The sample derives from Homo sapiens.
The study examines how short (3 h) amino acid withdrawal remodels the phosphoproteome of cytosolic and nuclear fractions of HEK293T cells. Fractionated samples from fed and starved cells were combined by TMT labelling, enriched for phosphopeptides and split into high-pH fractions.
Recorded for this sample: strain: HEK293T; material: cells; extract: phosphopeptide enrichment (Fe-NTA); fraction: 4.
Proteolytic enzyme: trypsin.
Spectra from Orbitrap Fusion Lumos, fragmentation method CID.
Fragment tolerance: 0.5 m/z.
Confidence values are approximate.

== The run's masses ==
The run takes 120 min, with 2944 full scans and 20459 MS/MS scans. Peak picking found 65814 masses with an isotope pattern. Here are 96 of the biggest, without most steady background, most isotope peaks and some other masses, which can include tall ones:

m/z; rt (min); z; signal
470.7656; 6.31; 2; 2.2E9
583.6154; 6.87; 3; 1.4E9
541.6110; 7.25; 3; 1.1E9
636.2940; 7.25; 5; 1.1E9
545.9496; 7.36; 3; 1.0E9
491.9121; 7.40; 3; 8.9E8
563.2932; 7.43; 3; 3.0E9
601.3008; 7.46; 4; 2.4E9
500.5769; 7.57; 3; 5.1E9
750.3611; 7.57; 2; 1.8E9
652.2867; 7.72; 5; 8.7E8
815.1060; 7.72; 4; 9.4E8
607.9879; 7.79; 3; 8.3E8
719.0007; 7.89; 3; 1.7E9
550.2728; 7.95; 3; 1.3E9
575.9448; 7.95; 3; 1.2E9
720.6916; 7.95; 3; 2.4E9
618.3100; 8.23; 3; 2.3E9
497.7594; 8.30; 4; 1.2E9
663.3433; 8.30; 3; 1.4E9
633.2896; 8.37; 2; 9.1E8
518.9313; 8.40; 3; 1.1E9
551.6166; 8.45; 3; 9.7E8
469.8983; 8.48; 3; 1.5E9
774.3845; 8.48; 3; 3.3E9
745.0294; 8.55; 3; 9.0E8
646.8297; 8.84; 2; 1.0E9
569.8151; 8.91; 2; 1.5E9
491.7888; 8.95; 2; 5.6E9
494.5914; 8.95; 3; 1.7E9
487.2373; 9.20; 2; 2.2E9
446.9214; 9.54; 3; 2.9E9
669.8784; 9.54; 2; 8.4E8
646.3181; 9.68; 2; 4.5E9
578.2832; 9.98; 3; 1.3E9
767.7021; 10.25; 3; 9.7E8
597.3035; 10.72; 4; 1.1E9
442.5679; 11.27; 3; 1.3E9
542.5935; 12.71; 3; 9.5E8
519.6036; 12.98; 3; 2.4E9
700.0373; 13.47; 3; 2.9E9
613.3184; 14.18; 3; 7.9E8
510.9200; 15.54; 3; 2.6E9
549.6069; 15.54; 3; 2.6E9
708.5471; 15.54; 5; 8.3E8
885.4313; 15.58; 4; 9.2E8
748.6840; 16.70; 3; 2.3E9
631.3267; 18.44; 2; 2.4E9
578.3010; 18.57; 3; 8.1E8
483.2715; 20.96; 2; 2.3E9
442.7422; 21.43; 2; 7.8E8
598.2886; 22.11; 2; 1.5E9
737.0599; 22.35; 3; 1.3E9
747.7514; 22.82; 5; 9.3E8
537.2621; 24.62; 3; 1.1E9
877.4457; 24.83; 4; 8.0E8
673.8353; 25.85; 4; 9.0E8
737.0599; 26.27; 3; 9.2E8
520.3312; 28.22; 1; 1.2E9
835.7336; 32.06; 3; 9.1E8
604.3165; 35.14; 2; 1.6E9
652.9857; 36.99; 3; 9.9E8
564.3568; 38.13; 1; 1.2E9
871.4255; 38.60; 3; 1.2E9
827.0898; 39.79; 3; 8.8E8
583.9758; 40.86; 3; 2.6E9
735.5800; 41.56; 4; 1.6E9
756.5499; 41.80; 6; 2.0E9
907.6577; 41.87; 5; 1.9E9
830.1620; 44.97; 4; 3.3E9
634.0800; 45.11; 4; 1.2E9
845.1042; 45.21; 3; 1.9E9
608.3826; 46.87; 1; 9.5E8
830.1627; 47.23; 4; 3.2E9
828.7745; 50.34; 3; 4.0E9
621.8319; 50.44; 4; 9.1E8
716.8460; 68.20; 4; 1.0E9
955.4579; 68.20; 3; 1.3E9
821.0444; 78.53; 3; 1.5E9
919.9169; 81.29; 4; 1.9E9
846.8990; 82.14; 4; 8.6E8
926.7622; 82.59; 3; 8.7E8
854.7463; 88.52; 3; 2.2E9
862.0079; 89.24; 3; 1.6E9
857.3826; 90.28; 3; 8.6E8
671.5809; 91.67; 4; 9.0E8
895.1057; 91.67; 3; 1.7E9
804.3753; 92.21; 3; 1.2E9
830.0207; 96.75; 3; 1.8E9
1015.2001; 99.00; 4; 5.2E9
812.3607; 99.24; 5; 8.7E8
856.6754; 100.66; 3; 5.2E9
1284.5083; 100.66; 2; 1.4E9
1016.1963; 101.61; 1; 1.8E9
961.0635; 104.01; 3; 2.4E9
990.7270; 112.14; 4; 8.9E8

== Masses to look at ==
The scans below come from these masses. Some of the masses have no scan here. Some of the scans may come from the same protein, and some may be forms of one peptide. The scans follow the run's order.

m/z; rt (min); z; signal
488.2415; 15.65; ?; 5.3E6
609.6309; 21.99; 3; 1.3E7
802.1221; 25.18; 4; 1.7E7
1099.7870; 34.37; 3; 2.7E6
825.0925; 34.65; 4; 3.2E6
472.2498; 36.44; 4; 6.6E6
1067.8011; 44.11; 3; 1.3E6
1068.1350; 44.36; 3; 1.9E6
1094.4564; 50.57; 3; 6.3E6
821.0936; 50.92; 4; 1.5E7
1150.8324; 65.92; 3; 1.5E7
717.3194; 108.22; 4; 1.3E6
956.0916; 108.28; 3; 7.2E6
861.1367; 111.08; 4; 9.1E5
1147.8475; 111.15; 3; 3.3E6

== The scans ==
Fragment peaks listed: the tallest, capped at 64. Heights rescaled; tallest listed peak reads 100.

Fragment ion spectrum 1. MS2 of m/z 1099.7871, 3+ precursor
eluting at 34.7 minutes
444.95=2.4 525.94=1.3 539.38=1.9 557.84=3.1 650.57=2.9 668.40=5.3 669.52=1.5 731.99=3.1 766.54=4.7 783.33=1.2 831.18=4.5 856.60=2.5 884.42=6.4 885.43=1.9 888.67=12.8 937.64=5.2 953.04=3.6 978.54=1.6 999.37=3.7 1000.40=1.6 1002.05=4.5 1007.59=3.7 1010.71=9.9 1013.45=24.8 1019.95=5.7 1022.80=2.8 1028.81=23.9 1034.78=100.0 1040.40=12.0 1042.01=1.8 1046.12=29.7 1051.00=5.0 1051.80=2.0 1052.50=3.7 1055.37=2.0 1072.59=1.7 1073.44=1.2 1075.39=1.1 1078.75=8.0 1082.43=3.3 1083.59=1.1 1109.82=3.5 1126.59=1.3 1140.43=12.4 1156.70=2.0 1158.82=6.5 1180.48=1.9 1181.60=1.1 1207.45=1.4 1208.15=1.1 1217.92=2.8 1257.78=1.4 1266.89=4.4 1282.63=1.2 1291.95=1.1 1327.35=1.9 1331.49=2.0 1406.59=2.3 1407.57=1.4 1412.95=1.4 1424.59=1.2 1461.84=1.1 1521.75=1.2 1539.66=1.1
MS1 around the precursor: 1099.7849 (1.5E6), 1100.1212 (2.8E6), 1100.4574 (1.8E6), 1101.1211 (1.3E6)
What it could be:
- (tmt)-GLM(ox)AGGRPEGQYS(ph)EDEDT(ph)DTDEYK(tmt) (0.95)
Protein: Chaperone Ric-8A (RIC8A, Q9NPQ8)
Explained peaks:
444.95=2.4 [b(7)^2] 525.94=1.3 [none] 539.38=1.9 [none] 557.84=3.1 [b(9)^2] 650.57=2.9 [none] 668.40=5.3 [y(3)] 669.52=1.5 [y(3) 13C] 731.99=3.1 [b(12)^2] 766.54=4.7 [b(13)-H3PO4^2] 783.33=1.2 [none] 831.18=4.5 [b(14)-H3PO4^2] 856.60=2.5 [none] 884.42=6.4 [y(5)] 885.43=1.9 [y(5) 13C] 888.67=12.8 [b(15)-H3PO4^2 or b(7)] 937.64=5.2 [b(15)^2] 953.04=3.6 [b(16)-H3PO4^2] 978.54=1.6 [none] 999.37=3.7 [y(6)] 1000.40=1.6 [y(6) 13C] 1002.05=4.5 [b(16)^2] 1007.59=3.7 [none] 1010.71=9.9 [b(17)-H3PO4^2] 1013.45=24.8 [none] 1019.95=5.7 [none] 1022.80=2.8 [none] 1028.81=23.9 [none] 1034.78=100.0 [none] 1040.40=12.0 [none] 1042.01=1.8 [none] 1046.12=29.7 [none] 1051.00=5.0 [none] 1051.80=2.0 [none] 1052.50=3.7 [none] 1055.37=2.0 [none] 1072.59=1.7 [none] 1073.44=1.2 [none] 1075.39=1.1 [none] 1078.75=8.0 [none] 1082.43=3.3 [y(7)-H3PO4] 1083.59=1.1 [y(7)-H3PO4 13C] 1109.82=3.5 [none] 1126.59=1.3 [none] 1140.43=12.4 [none] 1156.70=2.0 [none] 1158.82=6.5 [b(19)-H3PO4^2] 1180.48=1.9 [none] 1181.60=1.1 [none] 1207.45=1.4 [none] 1208.15=1.1 [none] 1217.92=2.8 [none] 1257.78=1.4 [none] 1266.89=4.4 [b(21)-H3PO4^2] 1282.63=1.2 [none] 1291.95=1.1 [none] 1327.35=1.9 [none] 1331.49=2.0 [none] 1406.59=2.3 [y(9)-H2O] 1407.57=1.4 [y(9)-H2O 13C] 1412.95=1.4 [none] 1424.59=1.2 [none] 1461.84=1.1 [none] 1521.75=1.2 [none] 1539.66=1.1 [none]

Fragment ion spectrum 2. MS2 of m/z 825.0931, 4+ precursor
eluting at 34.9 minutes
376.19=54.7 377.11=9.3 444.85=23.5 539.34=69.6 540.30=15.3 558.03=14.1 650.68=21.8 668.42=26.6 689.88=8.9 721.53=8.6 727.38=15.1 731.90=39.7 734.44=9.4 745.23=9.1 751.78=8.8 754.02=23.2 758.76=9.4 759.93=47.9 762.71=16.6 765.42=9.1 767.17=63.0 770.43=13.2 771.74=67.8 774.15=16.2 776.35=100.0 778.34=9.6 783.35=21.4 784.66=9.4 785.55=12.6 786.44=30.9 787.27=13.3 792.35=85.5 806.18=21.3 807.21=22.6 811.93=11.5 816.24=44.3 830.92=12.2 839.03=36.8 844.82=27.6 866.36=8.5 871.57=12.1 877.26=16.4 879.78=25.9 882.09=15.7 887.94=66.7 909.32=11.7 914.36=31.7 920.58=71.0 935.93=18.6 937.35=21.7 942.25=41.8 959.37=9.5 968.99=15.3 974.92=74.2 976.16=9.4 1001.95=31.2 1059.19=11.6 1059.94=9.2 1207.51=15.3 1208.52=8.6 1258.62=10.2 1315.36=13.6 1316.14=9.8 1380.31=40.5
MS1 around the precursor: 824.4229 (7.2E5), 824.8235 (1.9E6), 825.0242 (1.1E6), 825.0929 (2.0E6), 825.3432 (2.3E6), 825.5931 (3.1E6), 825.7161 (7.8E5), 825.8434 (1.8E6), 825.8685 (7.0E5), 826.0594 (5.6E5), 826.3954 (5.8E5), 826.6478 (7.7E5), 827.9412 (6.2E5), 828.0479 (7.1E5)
What it could be:
- (tmt)-GLM(ox)AGGRPEGQYS(ph)EDEDT(ph)DTDEYK(tmt) (0.35)
- (tmt)-GLM(ox)AGGRPEGQYS(ph)EDEDTDT(ph)DEYK(tmt) (0.30)
- (tmt)-GLM(ox)AGGRPEGQY(ph)SEDEDTDT(ph)DEYK(tmt) (0.15)
- (tmt)-GLM(ox)AGGRPEGQY(ph)SEDEDT(ph)DTDEYK(tmt) (0.15)
Protein: Chaperone Ric-8A (RIC8A, Q9NPQ8)
Explained peaks, taking the likeliest candidate:
376.19=54.7 [y(1)] 377.11=9.3 [y(1) 13C] 444.85=23.5 [b(7)^2] 539.34=69.6 [y(2)] 540.30=15.3 [y(2) 13C] 558.03=14.1 [b(9)^2] 650.68=21.8 [none] 668.42=26.6 [y(3)] 689.88=8.9 [none] 721.53=8.6 [none] 727.38=15.1 [none] 731.90=39.7 [b(12)^2] 734.44=9.4 [none] 745.23=9.1 [none] 751.78=8.8 [none] 754.02=23.2 [none] 758.76=9.4 [none] 759.93=47.9 [none] 762.71=16.6 [none] 765.42=9.1 [y(4)-H2O] 767.17=63.0 [none] 770.43=13.2 [y(10)^2] 771.74=67.8 [none] 774.15=16.2 [none] 776.35=100.0 [none] 778.34=9.6 [none] 783.35=21.4 [y(4)] 784.66=9.4 [none] 785.55=12.6 [none] 786.44=30.9 [none] 787.27=13.3 [none] 792.35=85.5 [none] 806.18=21.3 [none] 807.21=22.6 [none] 811.93=11.5 [none] 816.24=44.3 [none] 830.92=12.2 [b(14)-H3PO4^2] 839.03=36.8 [none] 844.82=27.6 [none] 866.36=8.5 [y(5)-H2O] 871.57=12.1 [none] 877.26=16.4 [none] 879.78=25.9 [b(14)^2] 882.09=15.7 [none] 887.94=66.7 [none] 909.32=11.7 [none] 914.36=31.7 [none] 920.58=71.0 [none] 935.93=18.6 [none] 937.35=21.7 [b(15)^2] 942.25=41.8 [none] 959.37=9.5 [none] 968.99=15.3 [none] 974.92=74.2 [none] 976.16=9.4 [none] 1001.95=31.2 [b(16)^2] 1059.19=11.6 [none] 1059.94=9.2 [b(17)^2] 1207.51=15.3 [b(19)^2] 1208.52=8.6 [none] 1258.62=10.2 [none] 1315.36=13.6 [b(21)^2] 1316.14=9.8 [none] 1380.31=40.5 [b(22)^2]

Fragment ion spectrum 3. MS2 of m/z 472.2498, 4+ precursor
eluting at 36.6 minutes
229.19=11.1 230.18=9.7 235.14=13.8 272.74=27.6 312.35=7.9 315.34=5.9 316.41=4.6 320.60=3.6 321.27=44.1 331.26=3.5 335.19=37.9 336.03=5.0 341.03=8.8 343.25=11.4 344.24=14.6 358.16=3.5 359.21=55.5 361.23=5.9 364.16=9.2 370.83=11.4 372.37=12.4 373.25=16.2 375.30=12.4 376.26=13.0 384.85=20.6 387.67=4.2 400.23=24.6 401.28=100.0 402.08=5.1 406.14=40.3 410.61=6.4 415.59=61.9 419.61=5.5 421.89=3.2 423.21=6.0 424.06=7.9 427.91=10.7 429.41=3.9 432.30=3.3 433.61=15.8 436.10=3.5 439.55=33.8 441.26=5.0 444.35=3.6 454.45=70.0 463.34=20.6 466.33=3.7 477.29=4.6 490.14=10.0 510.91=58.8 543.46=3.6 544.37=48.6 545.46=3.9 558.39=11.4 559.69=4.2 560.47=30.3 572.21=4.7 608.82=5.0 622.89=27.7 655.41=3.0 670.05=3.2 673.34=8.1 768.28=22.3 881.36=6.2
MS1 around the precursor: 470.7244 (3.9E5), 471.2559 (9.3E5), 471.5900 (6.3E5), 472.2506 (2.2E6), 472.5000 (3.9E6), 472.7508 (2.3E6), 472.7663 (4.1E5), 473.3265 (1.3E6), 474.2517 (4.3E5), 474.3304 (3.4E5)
What it could be:
- (tmt)-SEGS(ph)PVLPHEPAK(tmt) (0.75)
- (tmt)-S(ph)EGSPVLPHEPAK(tmt) (0.25)
Protein: TRAF2 and NCK-interacting protein kinase (TNIK, Q9UKE5)
Explained peaks, taking the likeliest candidate:
229.19=11.1 [none] 230.18=9.7 [none] 235.14=13.8 [none] 272.74=27.6 [y(3)^2] 312.35=7.9 [none] 315.34=5.9 [none] 316.41=4.6 [none] 320.60=3.6 [none] 321.27=44.1 [none] 331.26=3.5 [none] 335.19=37.9 [none] 336.03=5.0 [none] 341.03=8.8 [y(7)^3] 343.25=11.4 [none] 344.24=14.6 [none] 358.16=3.5 [none] 359.21=55.5 [none] 361.23=5.9 [none] 364.16=9.2 [none] 370.83=11.4 [none] 372.37=12.4 [none] 373.25=16.2 [none] 375.30=12.4 [none] 376.26=13.0 [y(1)] 384.85=20.6 [b(6)-H3PO4^2] 387.67=4.2 [none] 400.23=24.6 [none] 401.28=100.0 [none] 402.08=5.1 [none] 406.14=40.3 [none] 410.61=6.4 [none] 415.59=61.9 [none] 419.61=5.5 [none] 421.89=3.2 [none] 423.21=6.0 [none] 424.06=7.9 [none] 427.91=10.7 [none] 429.41=3.9 [none] 432.30=3.3 [none] 433.61=15.8 [b(6)^2] 436.10=3.5 [none] 439.55=33.8 [none] 441.26=5.0 [b(7)-H3PO4^2] 444.35=3.6 [none] 454.45=70.0 [y(6)^2] 463.34=20.6 [none] 466.33=3.7 [none] 477.29=4.6 [none] 490.14=10.0 [b(7)^2 or b(8)-H3PO4^2] 510.91=58.8 [y(7)^2] 543.46=3.6 [none] 544.37=48.6 [y(3)] 545.46=3.9 [y(3) 13C] 558.39=11.4 [b(9)-H3PO4^2] 559.69=4.2 [none] 560.47=30.3 [y(8)^2] 572.21=4.7 [b(4)-H3PO4] 608.82=5.0 [y(9)^2] 622.89=27.7 [b(10)-H3PO4^2] 655.41=3.0 [y(4)-H2O] 670.05=3.2 [none] 673.34=8.1 [y(4)] 768.28=22.3 [none] 881.36=6.2 [none]

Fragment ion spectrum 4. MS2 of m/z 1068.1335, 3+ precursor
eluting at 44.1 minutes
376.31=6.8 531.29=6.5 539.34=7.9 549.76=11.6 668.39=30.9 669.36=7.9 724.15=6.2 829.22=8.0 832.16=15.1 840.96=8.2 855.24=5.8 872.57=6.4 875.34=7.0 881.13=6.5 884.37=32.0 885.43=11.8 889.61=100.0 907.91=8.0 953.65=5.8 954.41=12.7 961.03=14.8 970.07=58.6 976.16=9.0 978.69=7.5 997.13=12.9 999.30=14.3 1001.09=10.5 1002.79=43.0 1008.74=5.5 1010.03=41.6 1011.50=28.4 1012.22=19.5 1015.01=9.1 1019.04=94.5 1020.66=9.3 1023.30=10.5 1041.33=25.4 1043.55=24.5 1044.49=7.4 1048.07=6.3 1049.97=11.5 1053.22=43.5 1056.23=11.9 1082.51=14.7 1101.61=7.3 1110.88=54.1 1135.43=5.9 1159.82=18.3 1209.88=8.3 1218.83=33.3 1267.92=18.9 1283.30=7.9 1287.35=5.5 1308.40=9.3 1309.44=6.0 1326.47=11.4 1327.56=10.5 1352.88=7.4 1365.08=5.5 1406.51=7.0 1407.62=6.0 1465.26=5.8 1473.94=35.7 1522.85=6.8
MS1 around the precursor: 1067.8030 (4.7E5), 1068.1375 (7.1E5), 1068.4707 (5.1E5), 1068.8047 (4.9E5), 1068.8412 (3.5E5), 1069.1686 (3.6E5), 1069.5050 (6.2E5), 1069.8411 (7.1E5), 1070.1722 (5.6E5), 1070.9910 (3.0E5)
What it could be:
- (tmt)-GLMAGGRPEGQYSEDEDT(ph)DTDEYK(tmt) with an M+1 precursor (0.80)
- (tmt)-GLMAGGRPEGQ(deam)YSEDEDT(ph)DTDEYK(tmt) (0.15)
Protein: Chaperone Ric-8A (RIC8A, Q9NPQ8)
Explained peaks, taking the likeliest candidate:
376.31=6.8 [y(1)] 531.29=6.5 [b(3)] 539.34=7.9 [y(2)] 549.76=11.6 [b(9)^2] 668.39=30.9 [y(3)] 669.36=7.9 [y(3) 13C] 724.15=6.2 [b(12)^2] 829.22=8.0 [none] 832.16=15.1 [b(14)^2] 840.96=8.2 [none] 855.24=5.8 [none] 872.57=6.4 [b(7)] 875.34=7.0 [none] 881.13=6.5 [none] 884.37=32.0 [y(5)] 885.43=11.8 [y(5) 13C] 889.61=100.0 [b(15)^2] 907.91=8.0 [none] 953.65=5.8 [none] 954.41=12.7 [b(16)^2] 961.03=14.8 [none] 970.07=58.6 [none] 976.16=9.0 [none] 978.69=7.5 [none] 997.13=12.9 [none] 999.30=14.3 [y(6)] 1001.09=10.5 [none] 1002.79=43.0 [none] 1008.74=5.5 [none] 1010.03=41.6 [none] 1011.50=28.4 [b(17)^2] 1012.22=19.5 [none] 1015.01=9.1 [y(14)-H2O^2] 1019.04=94.5 [none] 1020.66=9.3 [none] 1023.30=10.5 [none] 1041.33=25.4 [none] 1043.55=24.5 [y(15)-H2O^2] 1044.49=7.4 [none] 1048.07=6.3 [none] 1049.97=11.5 [none] 1053.22=43.5 [b(18)-H3PO4^2] 1056.23=11.9 [none] 1082.51=14.7 [y(7)-H3PO4] 1101.61=7.3 [none] 1110.88=54.1 [b(19)-H3PO4^2] 1135.43=5.9 [none] 1159.82=18.3 [b(19)^2] 1209.88=8.3 [b(20)^2] 1218.83=33.3 [b(21)-H3PO4^2] 1267.92=18.9 [b(21)^2] 1283.30=7.9 [b(22)-H3PO4^2] 1287.35=5.5 [none] 1308.40=9.3 [none] 1309.44=6.0 [none] 1326.47=11.4 [y(9)-H3PO4] 1327.56=10.5 [y(9)-H3PO4 13C] 1352.88=7.4 [none] 1365.08=5.5 [none] 1406.51=7.0 [y(9)-H2O] 1407.62=6.0 [y(9)-H2O 13C] 1465.26=5.8 [none] 1473.94=35.7 [none] 1522.85=6.8 [none]

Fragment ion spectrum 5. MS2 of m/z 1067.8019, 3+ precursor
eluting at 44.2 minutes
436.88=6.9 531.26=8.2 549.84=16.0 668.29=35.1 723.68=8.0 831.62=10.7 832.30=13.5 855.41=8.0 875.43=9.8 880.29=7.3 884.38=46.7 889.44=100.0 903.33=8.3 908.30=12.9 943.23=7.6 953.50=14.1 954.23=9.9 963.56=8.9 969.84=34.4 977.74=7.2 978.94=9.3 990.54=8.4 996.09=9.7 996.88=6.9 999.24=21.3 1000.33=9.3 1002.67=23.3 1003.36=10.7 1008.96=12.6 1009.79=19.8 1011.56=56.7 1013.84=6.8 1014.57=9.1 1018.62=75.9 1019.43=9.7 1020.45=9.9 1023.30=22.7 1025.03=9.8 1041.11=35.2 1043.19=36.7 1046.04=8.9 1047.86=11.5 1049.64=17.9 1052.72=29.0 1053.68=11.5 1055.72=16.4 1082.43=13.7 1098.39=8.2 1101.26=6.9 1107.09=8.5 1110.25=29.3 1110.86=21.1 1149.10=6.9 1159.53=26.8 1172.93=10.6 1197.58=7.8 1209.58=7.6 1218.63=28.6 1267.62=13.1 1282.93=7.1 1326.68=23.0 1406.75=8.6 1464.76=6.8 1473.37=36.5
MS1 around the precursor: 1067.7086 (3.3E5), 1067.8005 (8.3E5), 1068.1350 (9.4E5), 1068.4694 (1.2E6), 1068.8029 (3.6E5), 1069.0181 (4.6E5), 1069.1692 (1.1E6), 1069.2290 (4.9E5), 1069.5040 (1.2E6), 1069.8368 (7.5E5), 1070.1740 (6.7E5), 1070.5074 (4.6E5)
Compared with scan 1, the neutral mass is about 95.96 Da lighter. The peaks in common include scan 1's y(3), y(5) and y(6). Shifted by that mass, divided by the ion's charge: that scan's b(15)^2 to 889.44, b(16)^2 to 954.23.
What it could be:
- (tmt)-GLMAGGRPEGQYSEDEDT(ph)DTDEYK(tmt) (0.99)
Protein: Chaperone Ric-8A (RIC8A, Q9NPQ8)
Explained peaks:
436.88=6.9 [b(7)^2] 531.26=8.2 [b(3)] 549.84=16.0 [b(9)^2] 668.29=35.1 [y(3)] 723.68=8.0 [b(12)^2] 831.62=10.7 [none] 832.30=13.5 [b(14)^2] 855.41=8.0 [b(7)-NH3] 875.43=9.8 [none] 880.29=7.3 [b(15)-H2O^2] 884.38=46.7 [y(5)] 889.44=100.0 [b(15)^2] 903.33=8.3 [none] 908.30=12.9 [none] 943.23=7.6 [none] 953.50=14.1 [none] 954.23=9.9 [b(16)^2] 963.56=8.9 [none] 969.84=34.4 [none] 977.74=7.2 [none] 978.94=9.3 [none] 990.54=8.4 [none] 996.09=9.7 [none] 996.88=6.9 [none] 999.24=21.3 [y(6)] 1000.33=9.3 [y(6) 13C] 1002.67=23.3 [none] 1003.36=10.7 [none] 1008.96=12.6 [none] 1009.79=19.8 [none] 1011.56=56.7 [b(17)^2] 1013.84=6.8 [none] 1014.57=9.1 [none] 1018.62=75.9 [none] 1019.43=9.7 [none] 1020.45=9.9 [none] 1023.30=22.7 [none] 1025.03=9.8 [none] 1041.11=35.2 [none] 1043.19=36.7 [none] 1046.04=8.9 [none] 1047.86=11.5 [none] 1049.64=17.9 [none] 1052.72=29.0 [y(15)^2 or b(18)-H3PO4^2] 1053.68=11.5 [none] 1055.72=16.4 [none] 1082.43=13.7 [y(7)-H3PO4] 1098.39=8.2 [b(9)] 1101.26=6.9 [none] 1107.09=8.5 [none] 1110.25=29.3 [none] 1110.86=21.1 [none] 1149.10=6.9 [none] 1159.53=26.8 [b(19)^2] 1172.93=10.6 [none] 1197.58=7.8 [y(8)-H3PO4] 1209.58=7.6 [none] 1218.63=28.6 [b(21)-H3PO4^2] 1267.62=13.1 [b(21)^2] 1282.93=7.1 [b(22)-H3PO4^2] 1326.68=23.0 [none] 1406.75=8.6 [none] 1464.76=6.8 [none] 1473.37=36.5 [none]

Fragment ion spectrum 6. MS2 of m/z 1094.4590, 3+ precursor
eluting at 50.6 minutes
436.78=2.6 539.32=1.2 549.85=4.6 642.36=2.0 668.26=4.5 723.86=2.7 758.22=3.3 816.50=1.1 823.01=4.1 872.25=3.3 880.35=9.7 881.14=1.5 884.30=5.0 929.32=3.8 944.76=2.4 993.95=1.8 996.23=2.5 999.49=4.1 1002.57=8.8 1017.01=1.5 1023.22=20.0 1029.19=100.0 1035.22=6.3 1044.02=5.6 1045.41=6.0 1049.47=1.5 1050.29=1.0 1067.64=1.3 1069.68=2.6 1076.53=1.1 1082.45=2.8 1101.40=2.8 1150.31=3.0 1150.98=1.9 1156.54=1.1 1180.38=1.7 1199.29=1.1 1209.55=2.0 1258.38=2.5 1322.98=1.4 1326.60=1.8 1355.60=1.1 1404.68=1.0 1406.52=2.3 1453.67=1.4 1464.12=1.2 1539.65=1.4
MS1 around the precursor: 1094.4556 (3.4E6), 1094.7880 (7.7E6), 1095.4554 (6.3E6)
Against scan 5, this peptide measures about 79.97 Da heavier. The peaks in common include scan 5's b(7)^2, b(9)^2, b(12)^2, y(3), y(5) and y(6). Shifted by that mass, divided by the ion's charge: that scan's b(15)^2 to 929.32.
What it could be:
- (tmt)-GLMAGGRPEGQYS(ph)EDEDT(ph)DTDEYK(tmt) (0.98)
Protein: Chaperone Ric-8A (RIC8A, Q9NPQ8)
Explained peaks:
436.78=2.6 [b(7)^2] 539.32=1.2 [none] 549.85=4.6 [b(9)^2] 642.36=2.0 [none] 668.26=4.5 [y(3)] 723.86=2.7 [b(12)^2] 758.22=3.3 [b(13)-H3PO4^2] 816.50=1.1 [none] 823.01=4.1 [b(14)-H3PO4^2] 872.25=3.3 [none] 880.35=9.7 [b(15)-H3PO4^2] 881.14=1.5 [none] 884.30=5.0 [y(5)] 929.32=3.8 [b(15)^2] 944.76=2.4 [b(16)-H3PO4^2] 993.95=1.8 [none] 996.23=2.5 [none] 999.49=4.1 [y(6)] 1002.57=8.8 [b(17)-H3PO4^2] 1017.01=1.5 [none] 1023.22=20.0 [none] 1029.19=100.0 [none] 1035.22=6.3 [none] 1044.02=5.6 [none] 1045.41=6.0 [none] 1049.47=1.5 [none] 1050.29=1.0 [none] 1067.64=1.3 [none] 1069.68=2.6 [none] 1076.53=1.1 [none] 1082.45=2.8 [y(7)-H3PO4] 1101.40=2.8 [none] 1150.31=3.0 [b(19)-H3PO4^2] 1150.98=1.9 [none] 1156.54=1.1 [none] 1180.38=1.7 [none] 1199.29=1.1 [none] 1209.55=2.0 [none] 1258.38=2.5 [b(21)-H3PO4^2] 1322.98=1.4 [none] 1326.60=1.8 [none] 1355.60=1.1 [none] 1404.68=1.0 [none] 1406.52=2.3 [y(9)-H2O] 1453.67=1.4 [none] 1464.12=1.2 [none] 1539.65=1.4 [none]

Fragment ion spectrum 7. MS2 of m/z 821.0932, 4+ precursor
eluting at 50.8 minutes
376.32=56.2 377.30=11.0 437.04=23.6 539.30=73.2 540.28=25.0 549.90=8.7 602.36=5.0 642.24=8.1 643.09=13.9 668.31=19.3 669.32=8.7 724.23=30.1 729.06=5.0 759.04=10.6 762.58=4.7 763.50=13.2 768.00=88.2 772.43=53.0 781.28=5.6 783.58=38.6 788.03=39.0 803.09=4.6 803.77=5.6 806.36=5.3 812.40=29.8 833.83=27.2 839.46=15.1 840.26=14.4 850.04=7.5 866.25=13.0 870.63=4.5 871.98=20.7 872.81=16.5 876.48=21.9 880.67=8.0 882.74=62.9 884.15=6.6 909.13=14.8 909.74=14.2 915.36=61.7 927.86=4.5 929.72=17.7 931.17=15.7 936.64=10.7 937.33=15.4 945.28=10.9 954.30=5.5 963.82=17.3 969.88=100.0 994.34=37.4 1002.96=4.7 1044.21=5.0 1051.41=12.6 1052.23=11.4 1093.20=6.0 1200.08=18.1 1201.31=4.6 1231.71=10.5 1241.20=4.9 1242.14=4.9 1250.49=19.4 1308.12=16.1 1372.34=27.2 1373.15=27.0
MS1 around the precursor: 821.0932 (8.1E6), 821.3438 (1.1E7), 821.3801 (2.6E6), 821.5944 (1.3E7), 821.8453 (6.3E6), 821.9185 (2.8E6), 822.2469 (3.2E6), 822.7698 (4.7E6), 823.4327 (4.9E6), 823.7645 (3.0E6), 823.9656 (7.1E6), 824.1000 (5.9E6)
What it could be:
- (tmt)-GLMAGGRPEGQYS(ph)EDEDTDT(ph)DEYK(tmt) (0.45)
- (tmt)-GLMAGGRPEGQYS(ph)EDEDT(ph)DTDEYK(tmt) (0.30)
- (tmt)-GLMAGGRPEGQY(ph)SEDEDTDT(ph)DEYK(tmt) (0.15)
- (tmt)-GLMAGGRPEGQY(ph)SEDEDT(ph)DTDEYK(tmt) (0.10)
Protein: Chaperone Ric-8A (RIC8A, Q9NPQ8)
Explained peaks, taking the likeliest candidate:
376.32=56.2 [y(1)] 377.30=11.0 [y(1) 13C] 437.04=23.6 [b(7)^2] 539.30=73.2 [y(2)] 540.28=25.0 [y(2) 13C] 549.90=8.7 [b(9)^2] 602.36=5.0 [b(4)] 642.24=8.1 [none] 643.09=13.9 [none] 668.31=19.3 [y(3)] 669.32=8.7 [y(3) 13C] 724.23=30.1 [b(12)^2] 729.06=5.0 [none] 759.04=10.6 [none] 762.58=4.7 [none] 763.50=13.2 [none] 768.00=88.2 [none] 772.43=53.0 [none] 781.28=5.6 [none] 783.58=38.6 [y(4)] 788.03=39.0 [none] 803.09=4.6 [none] 803.77=5.6 [none] 806.36=5.3 [none] 812.40=29.8 [none] 833.83=27.2 [none] 839.46=15.1 [none] 840.26=14.4 [none] 850.04=7.5 [none] 866.25=13.0 [none] 870.63=4.5 [none] 871.98=20.7 [b(14)^2] 872.81=16.5 [none] 876.48=21.9 [none] 880.67=8.0 [b(15)-H3PO4^2] 882.74=62.9 [none] 884.15=6.6 [none] 909.13=14.8 [none] 909.74=14.2 [none] 915.36=61.7 [none] 927.86=4.5 [none] 929.72=17.7 [b(15)^2] 931.17=15.7 [none] 936.64=10.7 [none] 937.33=15.4 [none] 945.28=10.9 [b(16)-H3PO4^2] 954.30=5.5 [none] 963.82=17.3 [none] 969.88=100.0 [b(8)] 994.34=37.4 [b(16)^2] 1002.96=4.7 [none] 1044.21=5.0 [none] 1051.41=12.6 [b(17)^2] 1052.23=11.4 [none] 1093.20=6.0 [none] 1200.08=18.1 [none] 1201.31=4.6 [none] 1231.71=10.5 [none] 1241.20=4.9 [b(20)-H2O^2] 1242.14=4.9 [none] 1250.49=19.4 [none] 1308.12=16.1 [none] 1372.34=27.2 [b(22)^2] 1373.15=27.0 [none]

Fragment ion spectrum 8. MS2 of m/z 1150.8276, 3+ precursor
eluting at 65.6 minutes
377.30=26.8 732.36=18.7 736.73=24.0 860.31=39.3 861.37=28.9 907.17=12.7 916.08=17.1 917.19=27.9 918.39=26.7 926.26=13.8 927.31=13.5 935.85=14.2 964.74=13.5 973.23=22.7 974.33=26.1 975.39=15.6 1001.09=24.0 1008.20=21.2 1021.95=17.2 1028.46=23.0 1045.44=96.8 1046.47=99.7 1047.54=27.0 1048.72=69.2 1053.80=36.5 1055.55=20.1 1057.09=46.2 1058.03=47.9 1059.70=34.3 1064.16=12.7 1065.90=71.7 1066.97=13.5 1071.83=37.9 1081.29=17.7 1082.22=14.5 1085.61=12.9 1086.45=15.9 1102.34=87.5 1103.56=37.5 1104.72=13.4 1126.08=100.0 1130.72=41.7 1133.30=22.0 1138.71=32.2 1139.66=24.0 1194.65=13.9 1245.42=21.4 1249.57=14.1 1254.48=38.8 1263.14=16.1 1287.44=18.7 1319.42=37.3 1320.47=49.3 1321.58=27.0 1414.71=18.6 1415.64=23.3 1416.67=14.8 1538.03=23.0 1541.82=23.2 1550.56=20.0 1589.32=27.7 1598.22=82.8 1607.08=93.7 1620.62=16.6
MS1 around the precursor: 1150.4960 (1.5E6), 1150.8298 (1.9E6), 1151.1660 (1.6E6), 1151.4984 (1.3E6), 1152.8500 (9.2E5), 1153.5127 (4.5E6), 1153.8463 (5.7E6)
What it could be:
- (tmt)-FPSGNQ(deam)GGAGPSQGSGGGTGGSVYTEDNDDDLYG (0.40)
- (tmt)-FPSGNQGGAGPSQGSGGGTGGSVYTEDNDDDLYG with an M+1 precursor (0.25)
- (tmt)-FPSGN(deam)QGGAGPSQGSGGGTGGSVYTEDNDDDLYG (0.05)
- (tmt)-FPSGNQGGAGPSQGSGGGTGGSVYTEDN(deam)DDDLYG (0.05)
- another sequence or form (0.25)
Protein: Transitional endoplasmic reticulum ATPase (VCP, P55072), if the peptide is right
Explained peaks, taking the likeliest candidate:
377.30=26.8 [b(1)] 732.36=18.7 [b(5)] 736.73=24.0 [none] 860.31=39.3 [none] 861.37=28.9 [none] 907.17=12.7 [none] 916.08=17.1 [none] 917.19=27.9 [none] 918.39=26.7 [none] 926.26=13.8 [y(8)] 927.31=13.5 [none] 935.85=14.2 [b(20)-H2O^2] 964.74=13.5 [none] 973.23=22.7 [none] 974.33=26.1 [none] 975.39=15.6 [none] 1001.09=24.0 [none] 1008.20=21.2 [b(22)-H2O^2] 1021.95=17.2 [none] 1028.46=23.0 [b(9)-H2O] 1045.44=96.8 [none] 1046.47=99.7 [b(9)] 1047.54=27.0 [b(9) 13C] 1048.72=69.2 [none] 1053.80=36.5 [none] 1055.55=20.1 [y(9)] 1057.09=46.2 [none] 1058.03=47.9 [none] 1059.70=34.3 [none] 1064.16=12.7 [none] 1065.90=71.7 [none] 1066.97=13.5 [none] 1071.83=37.9 [none] 1081.29=17.7 [none] 1082.22=14.5 [none] 1085.61=12.9 [b(10)-H2O] 1086.45=15.9 [b(10)-NH3] 1102.34=87.5 [none] 1103.56=37.5 [none] 1104.72=13.4 [none] 1126.08=100.0 [none] 1130.72=41.7 [none] 1133.30=22.0 [none] 1138.71=32.2 [none] 1139.66=24.0 [none] 1194.65=13.9 [none] 1245.42=21.4 [none] 1249.57=14.1 [none] 1254.48=38.8 [none] 1263.14=16.1 [b(26)^2] 1287.44=18.7 [b(12)] 1319.42=37.3 [y(11)] 1320.47=49.3 [b(27)^2] 1321.58=27.0 [none] 1414.71=18.6 [none] 1415.64=23.3 [b(13)] 1416.67=14.8 [b(13) 13C] 1538.03=23.0 [none] 1541.82=23.2 [none] 1550.56=20.0 [b(31)^2] 1589.32=27.7 [none] 1598.22=82.8 [none] 1607.08=93.7 [b(32)^2] 1620.62=16.6 [none]

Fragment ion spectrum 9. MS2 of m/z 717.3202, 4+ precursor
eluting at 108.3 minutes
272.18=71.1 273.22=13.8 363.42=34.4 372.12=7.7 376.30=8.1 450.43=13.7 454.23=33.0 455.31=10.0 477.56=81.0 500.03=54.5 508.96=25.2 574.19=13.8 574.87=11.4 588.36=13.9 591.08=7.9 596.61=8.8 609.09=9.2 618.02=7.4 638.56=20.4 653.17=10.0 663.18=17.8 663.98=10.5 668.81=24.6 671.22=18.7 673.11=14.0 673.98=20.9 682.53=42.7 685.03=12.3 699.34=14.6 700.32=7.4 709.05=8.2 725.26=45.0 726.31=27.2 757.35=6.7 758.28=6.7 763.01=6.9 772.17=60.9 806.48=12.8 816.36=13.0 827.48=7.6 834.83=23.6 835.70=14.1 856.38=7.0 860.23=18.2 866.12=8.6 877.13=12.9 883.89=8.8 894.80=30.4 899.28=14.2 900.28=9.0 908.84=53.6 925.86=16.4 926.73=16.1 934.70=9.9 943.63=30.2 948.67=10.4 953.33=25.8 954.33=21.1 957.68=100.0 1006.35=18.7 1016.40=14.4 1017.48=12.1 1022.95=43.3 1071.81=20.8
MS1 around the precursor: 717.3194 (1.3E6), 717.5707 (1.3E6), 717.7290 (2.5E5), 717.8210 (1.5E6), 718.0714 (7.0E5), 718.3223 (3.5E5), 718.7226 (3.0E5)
What it could be:
- (tmt)-QTEVETVMS(ph)EVS(ph)GFPMPQLDPR (0.95)
Protein: Bystin (BYSL, Q13895)
Explained peaks:
272.18=71.1 [y(2)] 273.22=13.8 [none] 363.42=34.4 [y(6)^2] 372.12=7.7 [none] 376.30=8.1 [none] 450.43=13.7 [none] 454.23=33.0 [none] 455.31=10.0 [none] 477.56=81.0 [none] 500.03=54.5 [y(4)] 508.96=25.2 [none] 574.19=13.8 [none] 574.87=11.4 [none] 588.36=13.9 [b(3)] 591.08=7.9 [none] 596.61=8.8 [none] 609.09=9.2 [none] 618.02=7.4 [none] 638.56=20.4 [none] 653.17=10.0 [none] 663.18=17.8 [y(11)^2 or y(12)-H3PO4^2] 663.98=10.5 [none] 668.81=24.6 [none] 671.22=18.7 [none] 673.11=14.0 [none] 673.98=20.9 [none] 682.53=42.7 [none] 685.03=12.3 [none] 699.34=14.6 [none] 700.32=7.4 [none] 709.05=8.2 [none] 725.26=45.0 [y(6)] 726.31=27.2 [y(6) 13C] 757.35=6.7 [none] 758.28=6.7 [none] 763.01=6.9 [b(11)-H2O^2] 772.17=60.9 [b(11)^2] 806.48=12.8 [b(12)-H3PO4^2] 816.36=13.0 [b(5)] 827.48=7.6 [none] 834.83=23.6 [b(13)-H3PO4^2] 835.70=14.1 [none] 856.38=7.0 [y(7)] 860.23=18.2 [y(14)^2] 866.12=8.6 [none] 877.13=12.9 [none] 883.89=8.8 [b(13)^2] 894.80=30.4 [none] 899.28=14.2 [b(6)-H2O] 900.28=9.0 [b(6)-H2O 13C] 908.84=53.6 [b(14)-H3PO4^2] 925.86=16.4 [y(15)^2] 926.73=16.1 [none] 934.70=9.9 [none] 943.63=30.2 [none] 948.67=10.4 [none] 953.33=25.8 [y(8)] 954.33=21.1 [none] 957.68=100.0 [b(14)^2] 1006.35=18.7 [none] 1016.40=14.4 [b(7)] 1017.48=12.1 [none] 1022.95=43.3 [none] 1071.81=20.8 [b(16)^2]

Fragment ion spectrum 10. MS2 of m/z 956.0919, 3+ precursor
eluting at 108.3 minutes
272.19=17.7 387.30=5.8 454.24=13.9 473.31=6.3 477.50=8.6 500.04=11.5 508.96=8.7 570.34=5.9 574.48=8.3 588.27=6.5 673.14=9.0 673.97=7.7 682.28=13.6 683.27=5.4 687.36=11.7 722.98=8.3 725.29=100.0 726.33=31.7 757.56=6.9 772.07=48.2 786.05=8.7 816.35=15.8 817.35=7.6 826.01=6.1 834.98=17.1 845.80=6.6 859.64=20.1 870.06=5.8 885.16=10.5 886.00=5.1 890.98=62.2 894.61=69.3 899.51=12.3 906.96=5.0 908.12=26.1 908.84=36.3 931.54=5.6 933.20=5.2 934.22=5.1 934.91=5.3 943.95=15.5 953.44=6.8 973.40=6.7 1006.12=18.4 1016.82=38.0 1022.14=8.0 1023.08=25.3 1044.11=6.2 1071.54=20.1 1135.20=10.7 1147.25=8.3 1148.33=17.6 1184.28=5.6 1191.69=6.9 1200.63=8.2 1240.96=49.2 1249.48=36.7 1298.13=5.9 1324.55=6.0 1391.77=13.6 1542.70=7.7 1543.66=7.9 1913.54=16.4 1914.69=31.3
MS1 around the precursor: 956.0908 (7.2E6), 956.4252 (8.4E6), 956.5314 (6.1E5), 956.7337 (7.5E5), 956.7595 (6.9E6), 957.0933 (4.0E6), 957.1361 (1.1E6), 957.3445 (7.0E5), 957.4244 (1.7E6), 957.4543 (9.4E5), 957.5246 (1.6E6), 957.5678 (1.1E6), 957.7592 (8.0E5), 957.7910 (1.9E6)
Same neutral mass as scan 9, in a different charge state and at about the same time. The peaks in common include scan 9's b(3), b(5), b(11)^2, b(16)^2, y(2), y(4), y(6) and y(8).
What it could be:
- (tmt)-QTEVETVMS(ph)EVS(ph)GFPMPQLDPR (0.95)
Protein: Bystin (BYSL, Q13895)
Explained peaks:
272.19=17.7 [y(2)] 387.30=5.8 [y(3)] 454.24=13.9 [none] 473.31=6.3 [none] 477.50=8.6 [y(8)^2] 500.04=11.5 [y(4)] 508.96=8.7 [b(7)^2] 570.34=5.9 [none] 574.48=8.3 [b(8)^2] 588.27=6.5 [b(3)] 673.14=9.0 [none] 673.97=7.7 [none] 682.28=13.6 [none] 683.27=5.4 [none] 687.36=11.7 [b(4)] 722.98=8.3 [b(11)-H3PO4^2] 725.29=100.0 [y(6)] 726.33=31.7 [y(6) 13C] 757.56=6.9 [none] 772.07=48.2 [b(11)^2] 786.05=8.7 [none] 816.35=15.8 [b(5)] 817.35=7.6 [b(5) 13C] 826.01=6.1 [none] 834.98=17.1 [b(13)-H3PO4^2] 845.80=6.6 [none] 859.64=20.1 [none] 870.06=5.8 [none] 885.16=10.5 [none] 886.00=5.1 [none] 890.98=62.2 [none] 894.61=69.3 [none] 899.51=12.3 [b(6)-H2O] 906.96=5.0 [none] 908.12=26.1 [none] 908.84=36.3 [b(14)-H3PO4^2] 931.54=5.6 [none] 933.20=5.2 [none] 934.22=5.1 [none] 934.91=5.3 [none] 943.95=15.5 [none] 953.44=6.8 [y(8)] 973.40=6.7 [none] 1006.12=18.4 [b(15)^2] 1016.82=38.0 [y(17)-H2O^2 or b(7)] 1022.14=8.0 [b(16)-H3PO4^2] 1023.08=25.3 [none] 1044.11=6.2 [none] 1071.54=20.1 [b(16)^2] 1135.20=10.7 [b(18)-H3PO4^2] 1147.25=8.3 [none] 1148.33=17.6 [none] 1184.28=5.6 [b(18)^2] 1191.69=6.9 [b(19)-H3PO4^2] 1200.63=8.2 [none] 1240.96=49.2 [b(19)^2] 1249.48=36.7 [b(20)-H3PO4^2] 1298.13=5.9 [none] 1324.55=6.0 [y(11)] 1391.77=13.6 [none] 1542.70=7.7 [b(11)] 1543.66=7.9 [b(11) 13C] 1913.54=16.4 [b(14)] 1914.69=31.3 [none]

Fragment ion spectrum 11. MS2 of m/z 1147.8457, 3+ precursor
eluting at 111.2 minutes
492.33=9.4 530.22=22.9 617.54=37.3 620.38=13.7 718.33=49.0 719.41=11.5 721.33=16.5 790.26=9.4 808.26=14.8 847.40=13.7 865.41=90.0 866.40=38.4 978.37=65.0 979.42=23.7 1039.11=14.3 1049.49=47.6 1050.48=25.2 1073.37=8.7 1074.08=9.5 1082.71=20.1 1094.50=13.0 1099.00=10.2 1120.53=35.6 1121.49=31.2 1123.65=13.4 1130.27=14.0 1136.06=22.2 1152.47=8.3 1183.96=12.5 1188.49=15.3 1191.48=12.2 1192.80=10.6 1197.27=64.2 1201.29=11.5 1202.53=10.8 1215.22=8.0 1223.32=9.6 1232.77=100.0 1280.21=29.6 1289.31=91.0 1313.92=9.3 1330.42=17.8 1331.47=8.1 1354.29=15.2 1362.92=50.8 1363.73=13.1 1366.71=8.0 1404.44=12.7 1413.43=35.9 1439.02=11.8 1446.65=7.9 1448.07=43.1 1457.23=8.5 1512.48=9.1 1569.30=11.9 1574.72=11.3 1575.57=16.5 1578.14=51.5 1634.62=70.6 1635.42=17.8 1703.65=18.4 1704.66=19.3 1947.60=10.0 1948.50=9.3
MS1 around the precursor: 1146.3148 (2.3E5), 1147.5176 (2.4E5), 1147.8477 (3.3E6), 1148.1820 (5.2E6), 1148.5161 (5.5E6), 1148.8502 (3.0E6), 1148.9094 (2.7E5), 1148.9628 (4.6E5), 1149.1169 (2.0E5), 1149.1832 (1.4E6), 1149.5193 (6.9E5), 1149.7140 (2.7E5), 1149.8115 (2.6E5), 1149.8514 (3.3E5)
What it could be:
- (tmt)-VYQTS(ph)PTDEDEEDEESSAAALFTSELLR (0.50)
- (tmt)-VYQTSPT(ph)DEDEEDEESSAAALFTSELLR (0.20)
- (tmt)-VYQTSPTDEDEEDEES(ph)SAAALFTSELLR (0.15)
- (tmt)-VYQTSPTDEDEEDEESS(ph)AAALFTSELLR (0.10)
Protein: TRAF2 and NCK-interacting protein kinase (TNIK, Q9UKE5)
Explained peaks, taking the likeliest candidate:
492.33=9.4 [b(2)] 530.22=22.9 [y(4)] 617.54=37.3 [none] 620.38=13.7 [b(3)] 718.33=49.0 [y(6)] 719.41=11.5 [y(6) 13C] 721.33=16.5 [b(4)] 790.26=9.4 [b(5)-H3PO4] 808.26=14.8 [none] 847.40=13.7 [y(7)-H2O] 865.41=90.0 [y(7)] 866.40=38.4 [y(7) 13C] 978.37=65.0 [y(8)] 979.42=23.7 [y(8) 13C] 1039.11=14.3 [b(15)^2] 1049.49=47.6 [y(9)] 1050.48=25.2 [y(9) 13C] 1073.37=8.7 [b(16)-H2O^2] 1074.08=9.5 [none] 1082.71=20.1 [b(16)^2] 1094.50=13.0 [none] 1099.00=10.2 [none] 1120.53=35.6 [y(10)] 1121.49=31.2 [y(10) 13C] 1123.65=13.4 [none] 1130.27=14.0 [none] 1136.06=22.2 [none] 1152.47=8.3 [b(18)-H2O^2] 1183.96=12.5 [b(20)-H3PO4^2] 1188.49=15.3 [none] 1191.48=12.2 [y(11)] 1192.80=10.6 [none] 1197.27=64.2 [b(19)^2] 1201.29=11.5 [none] 1202.53=10.8 [none] 1215.22=8.0 [none] 1223.32=9.6 [b(20)-H2O^2] 1232.77=100.0 [b(20)^2] 1280.21=29.6 [b(21)-H2O^2] 1289.31=91.0 [b(21)^2] 1313.92=9.3 [none] 1330.42=17.8 [b(9)] 1331.47=8.1 [b(9) 13C] 1354.29=15.2 [none] 1362.92=50.8 [b(22)^2] 1363.73=13.1 [none] 1366.71=8.0 [none] 1404.44=12.7 [none] 1413.43=35.9 [b(23)^2] 1439.02=11.8 [none] 1446.65=7.9 [none] 1448.07=43.1 [none] 1457.23=8.5 [none] 1512.48=9.1 [none] 1569.30=11.9 [none] 1574.72=11.3 [none] 1575.57=16.5 [none] 1578.14=51.5 [b(26)^2] 1634.62=70.6 [b(27)^2] 1635.42=17.8 [none] 1703.65=18.4 [b(12)] 1704.66=19.3 [b(12) 13C] 1947.60=10.0 [b(14)] 1948.50=9.3 [b(14) 13C]

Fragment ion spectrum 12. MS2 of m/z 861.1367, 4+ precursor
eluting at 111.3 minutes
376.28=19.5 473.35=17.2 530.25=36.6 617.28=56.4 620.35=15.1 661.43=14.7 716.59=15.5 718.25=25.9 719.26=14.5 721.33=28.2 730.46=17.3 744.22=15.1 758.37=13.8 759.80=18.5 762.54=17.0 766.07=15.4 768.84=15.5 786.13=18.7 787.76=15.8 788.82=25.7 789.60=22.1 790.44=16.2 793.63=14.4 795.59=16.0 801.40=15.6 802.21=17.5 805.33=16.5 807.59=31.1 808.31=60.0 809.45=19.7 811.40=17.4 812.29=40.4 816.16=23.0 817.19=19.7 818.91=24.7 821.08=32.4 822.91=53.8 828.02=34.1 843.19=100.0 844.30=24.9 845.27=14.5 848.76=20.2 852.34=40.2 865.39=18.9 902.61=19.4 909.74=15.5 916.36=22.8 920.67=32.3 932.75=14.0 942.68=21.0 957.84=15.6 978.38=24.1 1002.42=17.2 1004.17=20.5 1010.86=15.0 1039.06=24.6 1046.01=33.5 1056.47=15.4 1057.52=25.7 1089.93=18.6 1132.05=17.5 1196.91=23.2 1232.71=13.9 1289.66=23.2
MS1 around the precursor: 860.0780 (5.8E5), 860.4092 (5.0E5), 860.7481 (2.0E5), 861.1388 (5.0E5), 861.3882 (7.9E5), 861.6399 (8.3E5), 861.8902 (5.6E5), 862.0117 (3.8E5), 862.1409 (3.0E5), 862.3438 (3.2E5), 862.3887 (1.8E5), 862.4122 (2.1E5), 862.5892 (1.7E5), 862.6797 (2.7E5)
What it could be:
- (tmt)-VYQTS(ph)PTDEDEEDEESSAAALFTSELLR (0.35)
- (tmt)-VYQTSPT(ph)DEDEEDEESSAAALFTSELLR (0.30)
- (tmt)-VYQTSPTDEDEEDEES(ph)SAAALFTSELLR (0.10)
- (tmt)-VYQTSPTDEDEEDEESS(ph)AAALFTSELLR (0.10)
- another sequence or form (0.15)
Protein: TRAF2 and NCK-interacting protein kinase (TNIK, Q9UKE5)
Explained peaks, taking the likeliest candidate:
376.28=19.5 [none] 473.35=17.2 [none] 530.25=36.6 [y(4)] 617.28=56.4 [y(5)] 620.35=15.1 [b(3)] 661.43=14.7 [none] 716.59=15.5 [none] 718.25=25.9 [y(6)] 719.26=14.5 [y(6) 13C] 721.33=28.2 [b(4)] 730.46=17.3 [none] 744.22=15.1 [none] 758.37=13.8 [none] 759.80=18.5 [none] 762.54=17.0 [none] 766.07=15.4 [none] 768.84=15.5 [none] 786.13=18.7 [none] 787.76=15.8 [none] 788.82=25.7 [none] 789.60=22.1 [none] 790.44=16.2 [none] 793.63=14.4 [none] 795.59=16.0 [none] 801.40=15.6 [none] 802.21=17.5 [none] 805.33=16.5 [none] 807.59=31.1 [none] 808.31=60.0 [none] 809.45=19.7 [none] 811.40=17.4 [none] 812.29=40.4 [y(15)^2] 816.16=23.0 [none] 817.19=19.7 [none] 818.91=24.7 [none] 821.08=32.4 [none] 822.91=53.8 [none] 828.02=34.1 [none] 843.19=100.0 [none] 844.30=24.9 [none] 845.27=14.5 [none] 848.76=20.2 [none] 852.34=40.2 [b(12)^2] 865.39=18.9 [y(7)] 902.61=19.4 [none] 909.74=15.5 [none] 916.36=22.8 [none] 920.67=32.3 [none] 932.75=14.0 [none] 942.68=21.0 [none] 957.84=15.6 [none] 978.38=24.1 [y(8)] 1002.42=17.2 [none] 1004.17=20.5 [none] 1010.86=15.0 [none] 1039.06=24.6 [b(15)^2] 1046.01=33.5 [none] 1056.47=15.4 [y(19)^2] 1057.52=25.7 [none] 1089.93=18.6 [none] 1132.05=17.5 [none] 1196.91=23.2 [b(19)^2] 1232.71=13.9 [b(20)^2] 1289.66=23.2 [none]

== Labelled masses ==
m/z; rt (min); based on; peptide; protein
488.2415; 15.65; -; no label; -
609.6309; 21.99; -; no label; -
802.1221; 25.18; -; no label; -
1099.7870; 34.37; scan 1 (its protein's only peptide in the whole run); (tmt)-GLM(ox)AGGRPEGQYS(ph)EDEDT(ph)DTDEYK(tmt); RIC8A (rests on one peptide)
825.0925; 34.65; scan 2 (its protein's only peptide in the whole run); (tmt)-GLM(ox)AGGRPEGQYS(ph)EDEDT(ph)DTDEYK(tmt) (site uncertain); RIC8A (rests on one peptide)
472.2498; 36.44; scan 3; (tmt)-SEGS(ph)PVLPHEPAK(tmt) (site uncertain); TNIK
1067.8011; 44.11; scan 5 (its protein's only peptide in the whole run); (tmt)-GLMAGGRPEGQYSEDEDT(ph)DTDEYK(tmt); RIC8A (rests on one peptide)
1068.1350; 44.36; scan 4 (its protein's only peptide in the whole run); (tmt)-GLMAGGRPEGQYSEDEDT(ph)DTDEYK(tmt) with an M+1 precursor (uncertain); RIC8A (rests on one peptide)
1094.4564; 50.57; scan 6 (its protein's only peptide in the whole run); (tmt)-GLMAGGRPEGQYS(ph)EDEDT(ph)DTDEYK(tmt); RIC8A (rests on one peptide)
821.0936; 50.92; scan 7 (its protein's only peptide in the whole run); (tmt)-GLMAGGRPEGQYS(ph)EDEDTDT(ph)DEYK(tmt) (site uncertain); RIC8A (rests on one peptide)
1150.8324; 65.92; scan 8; (tmt)-FPSGNQ(deam)GGAGPSQGSGGGTGGSVYTEDNDDDLYG (only a guess); VCP, if the peptide is right
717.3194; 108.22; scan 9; (tmt)-QTEVETVMS(ph)EVS(ph)GFPMPQLDPR; BYSL
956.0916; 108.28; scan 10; (tmt)-QTEVETVMS(ph)EVS(ph)GFPMPQLDPR; BYSL
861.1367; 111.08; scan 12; (tmt)-VYQTS(ph)PTDEDEEDEESSAAALFTSELLR (site uncertain); TNIK
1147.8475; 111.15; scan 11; (tmt)-VYQTS(ph)PTDEDEEDEESSAAALFTSELLR (site uncertain); TNIK

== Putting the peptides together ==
- Scans 3, 11 and 12: 2 peptides of TRAF2 and NCK-interacting protein kinase (TNIK, Q9UKE5). These scans cover residues 766-778 and 981-1008 of its 1360 residues.